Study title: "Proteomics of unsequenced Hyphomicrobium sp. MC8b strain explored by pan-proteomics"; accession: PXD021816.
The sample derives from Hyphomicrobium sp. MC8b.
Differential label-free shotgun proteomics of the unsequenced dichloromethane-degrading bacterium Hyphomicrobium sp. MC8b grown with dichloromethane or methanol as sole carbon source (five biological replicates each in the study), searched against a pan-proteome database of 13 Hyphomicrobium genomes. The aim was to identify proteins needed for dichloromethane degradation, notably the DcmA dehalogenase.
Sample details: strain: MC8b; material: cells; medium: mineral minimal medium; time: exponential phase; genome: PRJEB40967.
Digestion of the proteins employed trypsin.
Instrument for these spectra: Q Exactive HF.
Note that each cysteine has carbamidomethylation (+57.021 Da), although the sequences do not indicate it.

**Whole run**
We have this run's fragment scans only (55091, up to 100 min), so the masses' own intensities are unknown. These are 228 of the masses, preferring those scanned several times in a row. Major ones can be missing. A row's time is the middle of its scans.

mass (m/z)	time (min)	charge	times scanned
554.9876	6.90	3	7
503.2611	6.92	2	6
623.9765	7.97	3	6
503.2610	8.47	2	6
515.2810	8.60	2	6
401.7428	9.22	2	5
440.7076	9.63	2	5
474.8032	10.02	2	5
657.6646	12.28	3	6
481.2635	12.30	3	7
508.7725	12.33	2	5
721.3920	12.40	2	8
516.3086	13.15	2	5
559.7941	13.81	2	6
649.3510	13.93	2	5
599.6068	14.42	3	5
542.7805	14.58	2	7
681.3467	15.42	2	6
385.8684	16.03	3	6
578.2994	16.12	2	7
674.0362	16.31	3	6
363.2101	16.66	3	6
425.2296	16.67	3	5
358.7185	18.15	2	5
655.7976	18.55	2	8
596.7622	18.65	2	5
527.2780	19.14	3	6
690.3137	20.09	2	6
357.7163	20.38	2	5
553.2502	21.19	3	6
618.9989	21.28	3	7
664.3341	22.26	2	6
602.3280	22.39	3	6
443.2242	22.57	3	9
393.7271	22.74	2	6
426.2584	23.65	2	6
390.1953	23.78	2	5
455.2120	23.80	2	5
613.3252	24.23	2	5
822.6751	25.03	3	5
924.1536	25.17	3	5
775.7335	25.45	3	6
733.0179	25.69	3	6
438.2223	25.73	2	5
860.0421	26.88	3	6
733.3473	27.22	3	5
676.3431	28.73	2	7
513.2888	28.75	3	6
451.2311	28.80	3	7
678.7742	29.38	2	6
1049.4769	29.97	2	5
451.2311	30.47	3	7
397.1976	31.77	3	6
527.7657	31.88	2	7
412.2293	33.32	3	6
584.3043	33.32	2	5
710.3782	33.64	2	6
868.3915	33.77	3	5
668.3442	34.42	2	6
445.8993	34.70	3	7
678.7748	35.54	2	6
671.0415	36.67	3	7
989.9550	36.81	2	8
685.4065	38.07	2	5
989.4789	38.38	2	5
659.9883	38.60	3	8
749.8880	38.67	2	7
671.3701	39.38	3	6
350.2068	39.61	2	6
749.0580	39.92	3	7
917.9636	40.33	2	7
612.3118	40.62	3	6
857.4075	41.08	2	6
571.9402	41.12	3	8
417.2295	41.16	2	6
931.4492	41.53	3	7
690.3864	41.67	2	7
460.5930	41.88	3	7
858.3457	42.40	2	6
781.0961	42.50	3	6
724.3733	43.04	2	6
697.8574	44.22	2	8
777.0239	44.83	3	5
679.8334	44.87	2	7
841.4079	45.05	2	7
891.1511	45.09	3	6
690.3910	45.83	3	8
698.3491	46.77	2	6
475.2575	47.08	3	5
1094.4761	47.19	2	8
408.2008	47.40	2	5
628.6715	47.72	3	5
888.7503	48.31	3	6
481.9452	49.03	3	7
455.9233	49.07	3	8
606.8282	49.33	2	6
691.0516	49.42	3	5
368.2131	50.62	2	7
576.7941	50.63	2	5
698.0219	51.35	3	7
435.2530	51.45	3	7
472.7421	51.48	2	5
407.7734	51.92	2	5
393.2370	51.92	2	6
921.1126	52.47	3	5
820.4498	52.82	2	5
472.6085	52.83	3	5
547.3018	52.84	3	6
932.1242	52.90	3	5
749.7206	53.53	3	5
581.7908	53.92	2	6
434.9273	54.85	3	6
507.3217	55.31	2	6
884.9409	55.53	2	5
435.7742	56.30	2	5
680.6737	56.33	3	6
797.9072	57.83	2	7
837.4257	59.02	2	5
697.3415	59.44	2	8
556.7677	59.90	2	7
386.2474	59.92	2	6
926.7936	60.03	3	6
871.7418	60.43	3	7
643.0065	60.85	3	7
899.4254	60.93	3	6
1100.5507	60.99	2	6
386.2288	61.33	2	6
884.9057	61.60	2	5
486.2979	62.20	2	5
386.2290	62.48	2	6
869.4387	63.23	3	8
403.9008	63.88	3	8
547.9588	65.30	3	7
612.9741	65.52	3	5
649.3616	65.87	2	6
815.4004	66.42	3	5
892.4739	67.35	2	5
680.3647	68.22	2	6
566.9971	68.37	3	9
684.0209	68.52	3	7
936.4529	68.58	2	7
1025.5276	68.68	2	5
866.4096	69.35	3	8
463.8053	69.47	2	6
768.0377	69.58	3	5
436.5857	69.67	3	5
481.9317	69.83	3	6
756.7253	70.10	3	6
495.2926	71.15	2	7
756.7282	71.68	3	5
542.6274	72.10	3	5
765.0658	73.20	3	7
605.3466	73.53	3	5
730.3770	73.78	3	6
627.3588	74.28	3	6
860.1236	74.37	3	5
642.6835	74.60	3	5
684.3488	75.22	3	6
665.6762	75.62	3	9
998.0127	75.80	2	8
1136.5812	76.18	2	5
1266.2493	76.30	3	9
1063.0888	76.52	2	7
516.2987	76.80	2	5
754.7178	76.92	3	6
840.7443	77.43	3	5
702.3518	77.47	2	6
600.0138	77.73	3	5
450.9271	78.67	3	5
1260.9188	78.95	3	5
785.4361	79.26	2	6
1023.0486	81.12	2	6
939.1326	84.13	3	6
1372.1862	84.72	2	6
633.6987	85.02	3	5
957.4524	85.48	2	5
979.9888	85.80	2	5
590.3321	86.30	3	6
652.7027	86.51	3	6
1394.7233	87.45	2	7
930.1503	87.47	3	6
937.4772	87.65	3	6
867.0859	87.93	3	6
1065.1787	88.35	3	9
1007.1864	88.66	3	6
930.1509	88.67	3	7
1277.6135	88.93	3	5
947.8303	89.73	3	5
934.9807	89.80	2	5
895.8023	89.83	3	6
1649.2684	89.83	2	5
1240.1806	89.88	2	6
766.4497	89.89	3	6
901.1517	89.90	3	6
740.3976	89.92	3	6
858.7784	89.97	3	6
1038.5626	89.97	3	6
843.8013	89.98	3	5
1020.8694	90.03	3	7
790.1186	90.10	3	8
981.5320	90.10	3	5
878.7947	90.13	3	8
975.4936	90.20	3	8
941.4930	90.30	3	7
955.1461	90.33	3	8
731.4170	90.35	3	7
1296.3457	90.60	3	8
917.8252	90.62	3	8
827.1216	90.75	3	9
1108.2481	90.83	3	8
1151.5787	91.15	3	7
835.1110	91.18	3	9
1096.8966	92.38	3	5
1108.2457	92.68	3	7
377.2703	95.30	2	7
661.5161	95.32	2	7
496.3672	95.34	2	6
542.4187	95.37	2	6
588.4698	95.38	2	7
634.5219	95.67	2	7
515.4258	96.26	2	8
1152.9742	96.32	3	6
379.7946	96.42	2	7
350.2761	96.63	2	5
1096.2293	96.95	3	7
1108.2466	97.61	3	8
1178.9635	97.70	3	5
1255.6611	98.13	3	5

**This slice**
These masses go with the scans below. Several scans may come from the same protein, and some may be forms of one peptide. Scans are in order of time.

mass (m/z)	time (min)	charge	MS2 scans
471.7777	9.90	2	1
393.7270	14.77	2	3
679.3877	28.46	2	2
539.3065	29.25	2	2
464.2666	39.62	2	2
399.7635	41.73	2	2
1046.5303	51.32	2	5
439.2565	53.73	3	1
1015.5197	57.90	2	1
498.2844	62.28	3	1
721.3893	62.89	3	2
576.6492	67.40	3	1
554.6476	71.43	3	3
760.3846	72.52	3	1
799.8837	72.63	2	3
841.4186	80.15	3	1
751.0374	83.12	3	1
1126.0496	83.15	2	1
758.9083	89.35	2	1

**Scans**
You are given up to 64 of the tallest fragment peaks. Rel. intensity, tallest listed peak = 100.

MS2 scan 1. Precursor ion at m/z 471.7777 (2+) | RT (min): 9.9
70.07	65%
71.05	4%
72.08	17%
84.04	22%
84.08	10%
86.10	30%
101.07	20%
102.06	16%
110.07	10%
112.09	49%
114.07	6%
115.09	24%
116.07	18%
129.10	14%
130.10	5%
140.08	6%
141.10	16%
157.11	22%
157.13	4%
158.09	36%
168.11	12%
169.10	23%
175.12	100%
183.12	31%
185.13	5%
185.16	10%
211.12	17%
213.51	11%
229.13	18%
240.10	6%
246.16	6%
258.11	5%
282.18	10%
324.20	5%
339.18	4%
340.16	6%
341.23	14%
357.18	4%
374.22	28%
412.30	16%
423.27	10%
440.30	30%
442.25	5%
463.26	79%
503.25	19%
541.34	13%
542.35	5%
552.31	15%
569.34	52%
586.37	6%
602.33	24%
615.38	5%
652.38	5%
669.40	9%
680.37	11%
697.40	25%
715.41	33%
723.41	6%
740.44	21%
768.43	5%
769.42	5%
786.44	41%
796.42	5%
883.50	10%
Ion assignments: y1 175.12 | parent-NH3++ 463.26 | b5 569.34 | immonium R-NH3 112.09 | y7 786.44 | y1-NH3 158.09 | y6 715.41 | b4 440.30 | immonium L/I 86.10 | y3 374.22 | b6 697.40 | y5 602.33 | y1-H2O 157.11 | immonium E-H2O 84.04 | a7 740.44 | immonium Q 101.07 | y4 503.25 | y2-NH3 229.13 | b2-NH3 211.12 | immonium V 72.08 | a4 412.30 | immonium E 102.06 | b5-NH3 552.31 | b3 341.23 | a5 541.34 | b6-NH3 680.37 | b4-NH3 423.27 | EQ-H2O internal 240.10 | y2 246.16 | EQ internal 258.11 | b7 768.43 | AL internal 185.13 | y7-NH3 769.42 | b3-NH3 324.20 | AL-CO internal 157.13 | y3-NH3 357.18
Proposed sequence: RALVEQAR
Match probability: 0.99

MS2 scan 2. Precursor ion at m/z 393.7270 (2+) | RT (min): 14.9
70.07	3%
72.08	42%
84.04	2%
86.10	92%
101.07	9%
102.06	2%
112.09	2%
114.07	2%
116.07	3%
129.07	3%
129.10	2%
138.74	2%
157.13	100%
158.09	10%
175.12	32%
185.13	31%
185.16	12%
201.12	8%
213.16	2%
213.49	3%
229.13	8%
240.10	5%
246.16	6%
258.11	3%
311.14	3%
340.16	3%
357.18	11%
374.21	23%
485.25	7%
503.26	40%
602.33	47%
Relative to scan 1, this peptide measures about 156.10 Da lighter. Shared peaks include that scan's y1, y2, y3, y4 and y5. Shifted by that mass: scan 1's b3 to 185.13 (b2 here).
Ion assignments: a2 157.13 | immonium L/I 86.10 | y5 602.33 | immonium V 72.08 | y4 503.26 | y1 175.12 | b2 185.13 | y3 374.21 | LV-CO internal 185.16 | y1-NH3 158.09 | immonium Q 101.07 | y2-NH3 229.13 | y4-H2O 485.25 | y2 246.16 | EQ-H2O internal 240.10 | EQ internal 258.11 | immonium E 102.06 | immonium R-NH3 112.09 | LV internal 213.16 | immonium E-H2O 84.04
Proposed sequence: ALVEQAR
Match probability: 0.90

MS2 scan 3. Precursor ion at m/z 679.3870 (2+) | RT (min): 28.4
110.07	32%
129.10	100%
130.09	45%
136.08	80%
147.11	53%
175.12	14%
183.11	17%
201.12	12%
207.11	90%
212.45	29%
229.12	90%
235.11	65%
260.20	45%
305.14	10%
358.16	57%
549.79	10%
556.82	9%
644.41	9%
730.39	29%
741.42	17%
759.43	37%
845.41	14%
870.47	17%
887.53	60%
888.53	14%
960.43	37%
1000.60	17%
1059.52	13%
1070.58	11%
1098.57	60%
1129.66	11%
Ion assignments: y1-H2O 129.10 | b2 229.12 | y7 887.53 | b9 1098.57 | b3 358.16 | y1 147.11 | y1-NH3 130.09 | y2 260.20 | y6 759.43 | y6-H2O 741.42 | b7 870.47 | y8 1000.60 | a2 201.12 | y9 1129.66 | a9 1070.58 | b9++ 549.79 | y5 644.41 | y9-NH3++ 556.82
Proposed sequence: LDELKDRVQ[+0.9840]IK
Match probability: 0.98

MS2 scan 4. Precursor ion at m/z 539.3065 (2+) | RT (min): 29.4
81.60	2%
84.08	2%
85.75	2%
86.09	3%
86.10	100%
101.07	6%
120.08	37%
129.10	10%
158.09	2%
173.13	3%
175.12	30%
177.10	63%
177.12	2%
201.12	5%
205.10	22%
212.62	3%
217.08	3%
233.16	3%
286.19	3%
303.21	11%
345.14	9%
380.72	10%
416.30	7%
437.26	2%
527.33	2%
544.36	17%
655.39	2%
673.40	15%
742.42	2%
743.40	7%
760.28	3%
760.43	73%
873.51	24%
Ion assignments: immonium L/I 86.10 | a2 177.10 | immonium F 120.08 | y1 175.12 | y7 873.51 | b2 205.10 | y4 544.36 | y5 673.40 | y2 303.21 | y3 416.30 | immonium Q 101.07 | VT internal 201.12 | y2-NH3 286.19 | VT-CO internal 173.13 | y7++ 437.26 | y4-NH3 527.33 | immonium K-NH3 84.08 | y1-NH3 158.09 | y5-H2O 655.39
Proposed sequence: GFVTEQIKR
Match probability: 0.99

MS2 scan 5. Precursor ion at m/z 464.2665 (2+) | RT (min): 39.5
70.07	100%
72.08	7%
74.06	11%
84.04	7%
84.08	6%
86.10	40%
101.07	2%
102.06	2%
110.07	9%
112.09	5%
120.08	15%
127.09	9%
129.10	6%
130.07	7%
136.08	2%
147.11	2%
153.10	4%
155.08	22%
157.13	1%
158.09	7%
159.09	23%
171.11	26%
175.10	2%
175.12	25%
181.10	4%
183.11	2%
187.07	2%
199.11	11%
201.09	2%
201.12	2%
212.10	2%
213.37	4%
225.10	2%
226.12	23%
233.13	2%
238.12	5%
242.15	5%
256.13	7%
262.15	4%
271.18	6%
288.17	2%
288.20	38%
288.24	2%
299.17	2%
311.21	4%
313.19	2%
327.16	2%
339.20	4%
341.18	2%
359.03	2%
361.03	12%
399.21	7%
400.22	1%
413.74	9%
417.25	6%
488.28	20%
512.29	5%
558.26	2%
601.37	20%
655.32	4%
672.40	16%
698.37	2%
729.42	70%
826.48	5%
Ion assignments: immonium P 70.07 | y7 729.42 | immonium L/I 86.10 | y2 288.20 | a2 171.11 | y1 175.12 | PGA internal 226.12 | PG internal 155.08 | y4 488.28 | y5 601.37 | y6 672.40 | a1 74.06 | b2 199.11 | PG-CO internal 127.09 | y8++ 413.74 | y1-NH3 158.09 | immonium E-H2O 84.04 | b3 256.13 | y2-NH3 271.18 | y3 417.25 | y8 826.48 | b3-H2O 238.12 | GAL internal 242.15 | immonium R-NH3 112.09 | b2-H2O 181.10 | PGAL internal 339.20 | b4 327.16 | AE internal 201.09 | immonium E 102.06 | GALA internal 313.19 | a4 299.17 | y3-NH3 400.22
Proposed sequence: TPGALAELR
Match probability: 0.99

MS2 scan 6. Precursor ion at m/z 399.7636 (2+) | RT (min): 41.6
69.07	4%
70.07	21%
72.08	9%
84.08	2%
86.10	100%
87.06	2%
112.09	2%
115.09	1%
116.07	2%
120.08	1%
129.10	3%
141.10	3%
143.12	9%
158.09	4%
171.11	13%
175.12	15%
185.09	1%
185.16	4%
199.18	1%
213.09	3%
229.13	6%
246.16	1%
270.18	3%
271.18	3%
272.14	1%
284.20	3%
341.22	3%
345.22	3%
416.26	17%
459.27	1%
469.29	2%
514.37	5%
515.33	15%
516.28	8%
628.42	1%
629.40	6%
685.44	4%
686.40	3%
Ion assignments: immonium L/I 86.10 | y4 416.26 | y1 175.12 | y5 515.33 | b2 171.11 | immonium V 72.08 | a2 143.12 | y2-NH3 229.13 | y7 685.44 | y1-NH3 158.09 | y3 345.22 | GIV internal 270.18 | GIVA internal 341.22 | b3 284.20 | immonium R-NH3 112.09 | y6 628.42 | y2 246.16
Proposed sequence: LGIVAVAR
Match probability: 0.99

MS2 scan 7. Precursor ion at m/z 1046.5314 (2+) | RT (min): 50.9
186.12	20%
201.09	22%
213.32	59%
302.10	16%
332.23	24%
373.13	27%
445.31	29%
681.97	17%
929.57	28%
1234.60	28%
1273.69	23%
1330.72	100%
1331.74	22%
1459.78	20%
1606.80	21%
Ion assignments: y14 1330.72 | y4 445.31 | y9 929.57 | DGEA internal 373.13 | y3 332.23 | y13 1273.69 | EA internal 201.09 | GK internal 186.12 | y15 1459.78 | DGE internal 302.10
Proposed sequence: IDGEAFEGGSAEGQSLVIGKK
Match probability: 0.90

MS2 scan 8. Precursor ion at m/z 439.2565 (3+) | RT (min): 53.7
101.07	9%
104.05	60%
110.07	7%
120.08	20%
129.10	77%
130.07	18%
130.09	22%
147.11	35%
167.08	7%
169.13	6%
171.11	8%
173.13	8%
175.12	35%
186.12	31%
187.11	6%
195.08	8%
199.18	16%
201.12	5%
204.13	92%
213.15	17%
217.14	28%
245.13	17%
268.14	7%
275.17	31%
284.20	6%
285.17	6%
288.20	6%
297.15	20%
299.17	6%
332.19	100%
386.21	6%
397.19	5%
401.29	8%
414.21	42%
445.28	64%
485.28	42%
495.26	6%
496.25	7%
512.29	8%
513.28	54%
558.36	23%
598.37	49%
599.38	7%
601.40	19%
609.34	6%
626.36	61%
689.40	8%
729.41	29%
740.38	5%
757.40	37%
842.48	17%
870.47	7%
Ion assignments: y4 332.19 | y2 204.13 | y1-H2O 129.10 | y5 445.28 | b5 626.36 | immonium M 104.05 | b4 513.28 | a5 598.37 | a4 485.28 | b3 414.21 | b6 757.40 | y1 147.11 | y3 275.17 | y2-H2O 186.12 | a6 729.41 | LM-CO internal 217.14 | y6 558.36 | y1-NH3 130.09 | LM internal 245.13 | a1 101.07 | LG internal 171.11 | b9-NH3++ 512.29 | y7 689.40 | b4-NH3 496.25 | b7 870.47 | b2-NH3 268.14 | LLG internal 284.20 | y2-NH3 187.11 | b5-NH3 609.34 | LGAG internal 299.17 | a3 386.21 | b4-H2O 495.26 | b2 285.17 | b6-NH3 740.38 | b3-NH3 397.19
Proposed sequence: QREVLMLLGAGK with an M+1 precursor
Match probability: 0.99

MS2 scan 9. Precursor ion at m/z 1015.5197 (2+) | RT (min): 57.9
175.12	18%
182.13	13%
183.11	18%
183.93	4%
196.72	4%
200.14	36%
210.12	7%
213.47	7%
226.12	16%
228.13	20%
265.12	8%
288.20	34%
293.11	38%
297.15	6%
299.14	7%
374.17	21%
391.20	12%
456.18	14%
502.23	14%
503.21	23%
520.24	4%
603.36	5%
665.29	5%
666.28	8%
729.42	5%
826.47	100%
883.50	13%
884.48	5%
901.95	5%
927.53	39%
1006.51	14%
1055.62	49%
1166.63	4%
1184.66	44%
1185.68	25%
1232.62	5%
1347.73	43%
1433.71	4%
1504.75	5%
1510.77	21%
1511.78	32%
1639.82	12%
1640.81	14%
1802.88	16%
Compared with scan 5, this peptide measures about 1102.51 Da heavier. Recurring here: scan 5's y1, y2, y7 and y8.
Ion assignments: y8 826.47 | y10 1055.62 | y11 1184.66 | y12 1347.73 | y9 927.53 | YE internal 293.11 | a2 200.14 | y2 288.20 | y13 13C 1511.78 | b4-NH3 503.21 | y13 1510.77 | b3-NH3 374.17 | b2 228.13 | y1 175.12 | y15 1802.88 | PGA internal 226.12 | parent-H2O++ 1006.51 | y14 13C 1640.81 | b4-H2O 502.23 | YEY internal 456.18 | b3 391.20 | y14 1639.82 | YE-CO internal 265.12 | b5-NH3 666.28 | b2-H2O 210.12 | y7 729.42 | y15++ 901.95 | b5-H2O 665.29 | y11-H2O 1166.63 | b4 520.24
Proposed sequence: QVYEYYEKTPGALAELR
Match probability: 0.99

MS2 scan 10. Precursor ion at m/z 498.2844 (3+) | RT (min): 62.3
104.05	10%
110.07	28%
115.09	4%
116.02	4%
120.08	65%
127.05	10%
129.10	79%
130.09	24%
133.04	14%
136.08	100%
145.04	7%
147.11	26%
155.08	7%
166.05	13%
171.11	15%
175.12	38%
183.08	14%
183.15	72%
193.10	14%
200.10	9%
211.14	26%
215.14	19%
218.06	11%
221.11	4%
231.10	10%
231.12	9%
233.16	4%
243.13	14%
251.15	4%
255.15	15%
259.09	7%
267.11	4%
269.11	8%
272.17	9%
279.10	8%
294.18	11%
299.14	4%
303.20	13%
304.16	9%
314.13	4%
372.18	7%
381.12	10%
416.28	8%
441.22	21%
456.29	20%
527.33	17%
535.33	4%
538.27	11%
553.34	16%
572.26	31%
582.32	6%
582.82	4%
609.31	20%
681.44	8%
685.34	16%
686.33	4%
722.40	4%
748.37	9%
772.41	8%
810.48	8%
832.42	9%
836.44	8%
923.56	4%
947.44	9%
Ion assignments: y1-H2O 129.10 | immonium H 110.07 | y1 147.11 | y1-NH3 130.09 | y5 553.34 | a2 171.11 | y3 303.20 | b3-H2O 294.18 | y4 416.28 | y6 681.44 | y7 810.48 | y10-H2O++ 582.32 | y8 923.56
Proposed sequence: TPIEELEKHLGVK
Match probability: 0.99
Likely interfering peptide: CGYYDFLMHER/3 at m/z 497.54, with y1 175.12 | b2 218.06 | y2 304.16 | b3 381.12 | y3 441.22 | y4 572.26 | y5 685.34 | y6 832.42 | y7 947.44

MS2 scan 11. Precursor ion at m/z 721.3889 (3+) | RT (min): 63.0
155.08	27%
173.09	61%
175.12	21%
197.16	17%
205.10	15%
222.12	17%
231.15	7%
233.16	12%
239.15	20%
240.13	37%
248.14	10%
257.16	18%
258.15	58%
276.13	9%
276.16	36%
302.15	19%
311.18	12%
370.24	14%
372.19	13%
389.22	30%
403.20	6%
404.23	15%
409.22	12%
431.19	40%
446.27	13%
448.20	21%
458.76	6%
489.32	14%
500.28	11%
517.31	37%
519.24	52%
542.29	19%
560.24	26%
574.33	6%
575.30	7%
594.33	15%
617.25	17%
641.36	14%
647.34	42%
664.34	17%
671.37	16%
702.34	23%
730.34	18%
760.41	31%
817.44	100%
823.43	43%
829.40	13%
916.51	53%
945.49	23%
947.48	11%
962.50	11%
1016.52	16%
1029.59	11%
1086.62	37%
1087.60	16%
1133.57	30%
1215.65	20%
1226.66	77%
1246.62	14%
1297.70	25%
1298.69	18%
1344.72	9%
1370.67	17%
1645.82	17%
Ion assignments: y8 817.44 | y2-H2O 258.15 | y9 916.51 | y5 519.24 | y16++ 823.43 | y6 647.34 | PGFE internal 431.19 | b2-NH3 240.13 | y11 1086.62 | b4 517.31 | y2 276.16 | y7 760.41 | b10 1133.57 | QFI internal 389.22 | PG internal 155.08 | PGFEE internal 560.24 | y4 448.20 | b2-H2O 239.15 | y12 1215.65 | PGF internal 302.15 | b2 257.16 | PGFEEG internal 617.25 | b12-H2O++ 664.34 | y16 1645.82 | b3 404.23 | GF internal 205.10 | b11 1246.62 | a4 489.32 | GLKA internal 370.24 | KAGD internal 372.19 | y8++ 409.22 | b8 947.48 | y10 1029.59 | b4-NH3 500.28 | y13 1344.72 | y9++ 458.76
Proposed sequence: KQFIPGFEEGLVGLKAGDEK
Match probability: 0.99

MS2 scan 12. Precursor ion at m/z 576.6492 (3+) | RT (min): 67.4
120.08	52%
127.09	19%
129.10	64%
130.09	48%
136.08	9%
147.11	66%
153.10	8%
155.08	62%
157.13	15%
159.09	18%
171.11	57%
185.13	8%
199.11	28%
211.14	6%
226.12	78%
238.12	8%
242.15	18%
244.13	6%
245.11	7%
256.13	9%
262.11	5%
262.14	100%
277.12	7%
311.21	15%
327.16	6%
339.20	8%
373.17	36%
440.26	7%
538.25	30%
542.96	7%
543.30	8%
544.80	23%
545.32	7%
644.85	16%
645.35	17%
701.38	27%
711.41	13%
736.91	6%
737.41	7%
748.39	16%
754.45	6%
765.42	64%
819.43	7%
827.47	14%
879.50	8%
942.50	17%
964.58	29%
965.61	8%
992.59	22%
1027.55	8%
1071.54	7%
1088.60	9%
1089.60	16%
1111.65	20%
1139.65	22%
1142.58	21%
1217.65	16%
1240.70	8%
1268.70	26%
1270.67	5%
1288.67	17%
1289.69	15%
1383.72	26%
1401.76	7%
Compared with scan 5, the neutral mass is about 800.41 Da heavier. Shared peaks include that scan's b2, b3 and b4. Moved by the same mass: scan 5's y2 to 1088.60 (y9 here), y3 to 1217.65 (y10 here), y4 to 1288.67 (y11 here), y5 to 1401.76 (y12 here).
Ion assignments: y2 262.14 | PGA internal 226.12 | y1 147.11 | y1-H2O 129.10 | y14++ 765.42 | PG internal 155.08 | a2 171.11 | immonium F 120.08 | y1-NH3 130.09 | y3-H2O 373.17 | y4 538.25 | b2 199.11 | y12++ 701.38 | y9++ 544.80 | PG-CO internal 127.09 | GAL internal 242.15 | y11 1288.67 | y11++ 13C 645.35 | y6 748.39 | y10 1217.65 | y11++ 644.85 | AL-CO internal 157.13 | y9 1088.60 | b3 256.13 | PGAL internal 339.20 | b3-H2O 238.12 | AL internal 185.13 | y15+++ 13C 543.30 | y13++ 13C 737.41 | y7 819.43 | b5 440.26 | y12 1401.76 | y15+++ 542.96 | y2-NH3 245.11 | FE internal 277.12 | b4 327.16 | y13++ 736.91 | PI internal 211.14 | y2-H2O 244.13 | y11-H2O 1270.67
Proposed sequence: TPGALAELRAPIFEDK
Match probability: 0.99

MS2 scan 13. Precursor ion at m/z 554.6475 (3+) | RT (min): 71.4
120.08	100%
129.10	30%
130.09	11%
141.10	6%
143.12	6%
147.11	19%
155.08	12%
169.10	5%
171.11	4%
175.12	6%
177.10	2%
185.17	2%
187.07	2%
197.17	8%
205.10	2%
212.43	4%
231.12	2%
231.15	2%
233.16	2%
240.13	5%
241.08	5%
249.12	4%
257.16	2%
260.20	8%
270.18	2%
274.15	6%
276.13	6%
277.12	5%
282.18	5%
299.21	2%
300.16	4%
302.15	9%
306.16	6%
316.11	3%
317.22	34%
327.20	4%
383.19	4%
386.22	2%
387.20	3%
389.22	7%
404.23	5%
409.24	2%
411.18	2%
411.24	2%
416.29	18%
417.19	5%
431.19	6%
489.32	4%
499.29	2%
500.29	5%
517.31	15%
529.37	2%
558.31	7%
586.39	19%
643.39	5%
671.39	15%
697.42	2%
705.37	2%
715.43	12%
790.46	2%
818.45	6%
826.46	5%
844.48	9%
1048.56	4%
Compared with scan 11, this peptide measures about 500.22 Da lighter. The peaks in common include scan 11's b2, b3 and b4. Shifted by that mass: that scan's y6 to 147.11 (y1 here), y8 to 317.22 (y3 here), y9 to 416.29 (y4 here), y10 to 529.37 (y5 here), y11 to 586.39 (y6 here).
Ion assignments: b2-H2O++ 120.08 | y3 317.22 | y1-H2O 129.10 | y6 586.39 | y1 147.11 | y4 416.29 | b4 517.31 | b6 671.39 | y7 715.43 | PG internal 155.08 | y1-NH3 130.09 | y8 844.48 | PGF internal 302.15 | y2 260.20 | QFI internal 389.22 | b7 818.45 | GL-CO internal 143.12 | PGFE internal 431.19 | QF internal 276.13 | a6 643.39 | b2-NH3 240.13 | b3 404.23 | b4-NH3 500.29 | FE internal 277.12 | y8-H2O 826.46 | a4 489.32 | GLVG internal 327.20 | GL internal 171.11 | EGL internal 300.16 | FE-CO internal 249.12 | y10 1048.56 | EEG internal 316.11 | b3-NH3 387.20 | y5 529.37 | y7-H2O 697.42 | a7 790.46 | GLV internal 270.18 | GF internal 205.10 | b3-H2O 386.22 | b2 257.16 | GF-CO internal 177.10 | y3-H2O 299.21 | EG internal 187.07
Proposed sequence: KQFIPGFEEGLVGLK
Match probability: 0.99

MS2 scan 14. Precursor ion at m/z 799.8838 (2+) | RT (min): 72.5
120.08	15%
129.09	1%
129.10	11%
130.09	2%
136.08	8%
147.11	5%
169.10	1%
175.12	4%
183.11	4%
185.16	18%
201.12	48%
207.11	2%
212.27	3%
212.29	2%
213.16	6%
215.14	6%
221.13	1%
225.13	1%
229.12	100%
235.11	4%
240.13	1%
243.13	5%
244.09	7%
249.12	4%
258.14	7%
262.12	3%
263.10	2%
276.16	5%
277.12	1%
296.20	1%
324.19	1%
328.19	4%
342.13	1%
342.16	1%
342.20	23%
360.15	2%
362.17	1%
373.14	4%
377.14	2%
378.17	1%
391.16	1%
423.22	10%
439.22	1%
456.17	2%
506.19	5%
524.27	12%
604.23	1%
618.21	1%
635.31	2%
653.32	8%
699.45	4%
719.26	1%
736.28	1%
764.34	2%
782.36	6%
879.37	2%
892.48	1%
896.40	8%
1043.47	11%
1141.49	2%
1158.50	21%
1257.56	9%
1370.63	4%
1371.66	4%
Ion assignments: b2 229.12 | a2 201.12 | b3 342.20 | y9 1158.50 | LV-CO internal 185.16 | immonium F 120.08 | y4 524.27 | y1-H2O 129.10 | y8 1043.47 | y3 423.22 | y10 1257.56 | y5 653.32 | y7 896.40 | y2-H2O 258.14 | NE internal 244.09 | LV internal 213.16 | EL-CO internal 215.14 | y6 782.36 | y1 147.11 | y2 276.16 | DFNE internal 506.19 | EL internal 243.13 | TF internal 249.12 | LVD internal 328.19 | NEQ[+0.9840] internal 373.14 | y11 1370.63 | DF-CO internal 235.11 | FN internal 262.12 | DF internal 263.10 | y7-NH3 879.37 | y6-H2O 764.34 | y1-NH3 130.09 | DFN internal 377.14 | y5-H2O 635.31 | FE internal 277.12 | VDF internal 362.17 | b3-H2O 324.19 | TF-CO internal 221.13 | FNE internal 391.16 | Q[+0.9840]TF internal 378.17
Proposed sequence: VELVDFNEQ[+0.9840]TFEK
Match probability: 0.99

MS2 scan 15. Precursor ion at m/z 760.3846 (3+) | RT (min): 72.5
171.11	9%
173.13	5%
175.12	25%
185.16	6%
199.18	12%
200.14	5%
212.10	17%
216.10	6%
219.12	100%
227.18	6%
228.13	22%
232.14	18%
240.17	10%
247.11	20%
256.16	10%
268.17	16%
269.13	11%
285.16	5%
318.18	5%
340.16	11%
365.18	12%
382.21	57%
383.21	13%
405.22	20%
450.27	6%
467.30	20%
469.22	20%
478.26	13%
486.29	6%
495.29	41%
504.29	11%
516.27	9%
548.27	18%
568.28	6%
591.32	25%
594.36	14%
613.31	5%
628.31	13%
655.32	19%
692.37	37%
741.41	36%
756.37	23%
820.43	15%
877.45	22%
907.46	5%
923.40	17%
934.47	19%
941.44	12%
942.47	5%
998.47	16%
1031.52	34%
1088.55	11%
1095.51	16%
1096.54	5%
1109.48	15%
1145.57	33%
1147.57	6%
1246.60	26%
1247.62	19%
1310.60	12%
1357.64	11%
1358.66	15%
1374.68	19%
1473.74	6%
Ion assignments: no assignments
Proposed sequence: no peptide assigned

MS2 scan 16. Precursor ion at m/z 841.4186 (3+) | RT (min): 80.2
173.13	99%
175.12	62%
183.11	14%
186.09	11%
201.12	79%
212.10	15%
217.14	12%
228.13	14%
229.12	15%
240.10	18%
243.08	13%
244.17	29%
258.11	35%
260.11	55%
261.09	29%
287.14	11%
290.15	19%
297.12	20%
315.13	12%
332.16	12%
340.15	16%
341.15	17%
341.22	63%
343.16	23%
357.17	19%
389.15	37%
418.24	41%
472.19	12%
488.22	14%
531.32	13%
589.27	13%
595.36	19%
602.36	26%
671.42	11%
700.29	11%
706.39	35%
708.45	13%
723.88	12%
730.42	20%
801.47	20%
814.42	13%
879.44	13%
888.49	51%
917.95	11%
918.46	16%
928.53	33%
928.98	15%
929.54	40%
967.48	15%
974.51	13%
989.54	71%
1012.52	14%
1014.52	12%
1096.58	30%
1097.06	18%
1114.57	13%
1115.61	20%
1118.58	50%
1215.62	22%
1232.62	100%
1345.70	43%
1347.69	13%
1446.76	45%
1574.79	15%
Ion assignments: no assignments
Proposed sequence: unknown

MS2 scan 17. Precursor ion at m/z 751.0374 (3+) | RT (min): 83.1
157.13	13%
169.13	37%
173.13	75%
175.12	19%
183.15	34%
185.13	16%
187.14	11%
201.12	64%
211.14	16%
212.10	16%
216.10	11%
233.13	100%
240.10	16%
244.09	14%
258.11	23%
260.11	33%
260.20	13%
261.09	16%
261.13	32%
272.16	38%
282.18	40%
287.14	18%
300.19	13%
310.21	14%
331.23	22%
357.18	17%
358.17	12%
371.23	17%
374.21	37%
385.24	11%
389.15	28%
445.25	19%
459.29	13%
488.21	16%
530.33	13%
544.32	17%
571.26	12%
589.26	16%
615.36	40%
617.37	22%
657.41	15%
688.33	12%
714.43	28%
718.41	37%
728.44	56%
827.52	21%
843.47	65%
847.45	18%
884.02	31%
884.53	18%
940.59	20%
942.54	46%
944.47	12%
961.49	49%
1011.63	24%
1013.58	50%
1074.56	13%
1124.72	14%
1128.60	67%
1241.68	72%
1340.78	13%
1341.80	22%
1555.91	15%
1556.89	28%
Ion assignments: no assignments
Proposed sequence: no confident match

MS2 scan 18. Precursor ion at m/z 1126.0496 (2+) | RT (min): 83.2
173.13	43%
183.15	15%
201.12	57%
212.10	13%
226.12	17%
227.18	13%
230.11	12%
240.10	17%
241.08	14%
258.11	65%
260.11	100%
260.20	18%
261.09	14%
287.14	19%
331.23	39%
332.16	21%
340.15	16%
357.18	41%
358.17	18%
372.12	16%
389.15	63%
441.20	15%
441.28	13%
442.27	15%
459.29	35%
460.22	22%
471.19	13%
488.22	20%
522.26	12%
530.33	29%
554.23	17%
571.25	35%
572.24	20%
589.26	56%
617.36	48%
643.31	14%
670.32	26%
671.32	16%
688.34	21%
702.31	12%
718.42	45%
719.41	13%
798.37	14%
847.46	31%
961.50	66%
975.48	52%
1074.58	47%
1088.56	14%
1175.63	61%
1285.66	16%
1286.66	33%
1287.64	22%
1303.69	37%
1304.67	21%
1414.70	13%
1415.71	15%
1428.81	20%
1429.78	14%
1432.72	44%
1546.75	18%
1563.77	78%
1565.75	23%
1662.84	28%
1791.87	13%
Ion assignments: no assignments
Proposed sequence: unidentified

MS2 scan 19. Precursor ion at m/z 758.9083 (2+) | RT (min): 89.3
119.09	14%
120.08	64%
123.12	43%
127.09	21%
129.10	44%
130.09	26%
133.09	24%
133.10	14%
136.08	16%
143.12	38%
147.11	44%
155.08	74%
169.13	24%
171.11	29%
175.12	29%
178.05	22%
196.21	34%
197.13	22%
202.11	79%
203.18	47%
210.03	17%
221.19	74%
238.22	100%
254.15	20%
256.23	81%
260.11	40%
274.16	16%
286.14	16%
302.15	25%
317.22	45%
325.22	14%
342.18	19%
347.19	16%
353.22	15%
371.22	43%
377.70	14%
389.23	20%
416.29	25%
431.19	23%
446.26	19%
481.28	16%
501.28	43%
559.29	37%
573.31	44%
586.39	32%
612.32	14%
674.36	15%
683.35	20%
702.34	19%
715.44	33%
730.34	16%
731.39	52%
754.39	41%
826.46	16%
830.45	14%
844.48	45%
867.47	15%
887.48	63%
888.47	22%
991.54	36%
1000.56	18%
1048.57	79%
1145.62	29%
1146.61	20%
Against scan 13, the neutral mass is about 145.12 Da lighter. The peaks in common include that scan's y1, y3, y4, y6, y7, y8 and y10.
Ion assignments: y10 1048.57 | immonium F 120.08 | y3 317.22 | y8 844.48 | y1 147.11 | y11++ 573.31 | y1-H2O 129.10 | y9 991.54 | y7 715.44 | y6 586.39 | y11 1145.62 | y1-NH3 130.09 | y4 416.29 | PGF internal 302.15 | PGFE internal 431.19 | y8-H2O 826.46
Proposed sequence: [-17.0265]-QFIPGFEEGLVGLK
Match probability: 0.99

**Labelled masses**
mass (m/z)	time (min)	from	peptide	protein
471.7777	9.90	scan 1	RALVEQAR	tig
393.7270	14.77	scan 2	ALVEQAR	tig
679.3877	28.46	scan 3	LDELKDRVQ[+0.9840]IK	tig
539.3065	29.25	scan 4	GFVTEQIKR	tig
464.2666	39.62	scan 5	TPGALAELR	tig
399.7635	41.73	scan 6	LGIVAVAR	CBS domain-containing protein (A0A1I7NTL9)
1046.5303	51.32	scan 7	IDGEAFEGGSAEGQSLVIGKK	tig
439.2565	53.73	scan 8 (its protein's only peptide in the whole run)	QREVLMLLGAGK with an M+1 precursor	Regulatory protein, luxR family (A0A1I7NJ28) (rests on one peptide)
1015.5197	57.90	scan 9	QVYEYYEKTPGALAELR	tig
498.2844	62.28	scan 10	TPIEELEKHLGVK	CBS domain-containing protein (A0A1I7NTL9)
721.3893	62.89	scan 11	KQFIPGFEEGLVGLKAGDEK	tig
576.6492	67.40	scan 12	TPGALAELRAPIFEDK	tig
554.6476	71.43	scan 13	KQFIPGFEEGLVGLK	tig
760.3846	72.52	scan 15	unlabelled	-
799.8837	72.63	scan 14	VELVDFNEQ[+0.9840]TFEK	tig
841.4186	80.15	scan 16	unlabelled	-
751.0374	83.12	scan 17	unlabelled	-
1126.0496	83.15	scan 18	unlabelled	-
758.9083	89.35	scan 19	[-17.0265]-QFIPGFEEGLVGLK	tig

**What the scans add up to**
- Scans 1, 2, 3, 4, 5, 7, 9, 11, 12, 13, 14 and 19: 12 peptides of Trigger factor (tig, A0A1I7NGF0, Hyphomicrobium facile). These scans cover residues 32-42, 92-104, 182-221, 276-284, 383-390 and 398-421 of its 452 residues.
- Scans 6 and 10: 2 peptides of CBS domain-containing protein (SAMN04488557_3456, A0A1I7NTL9, Hyphomicrobium facile). These scans cover residues 250-270 of its 343 residues.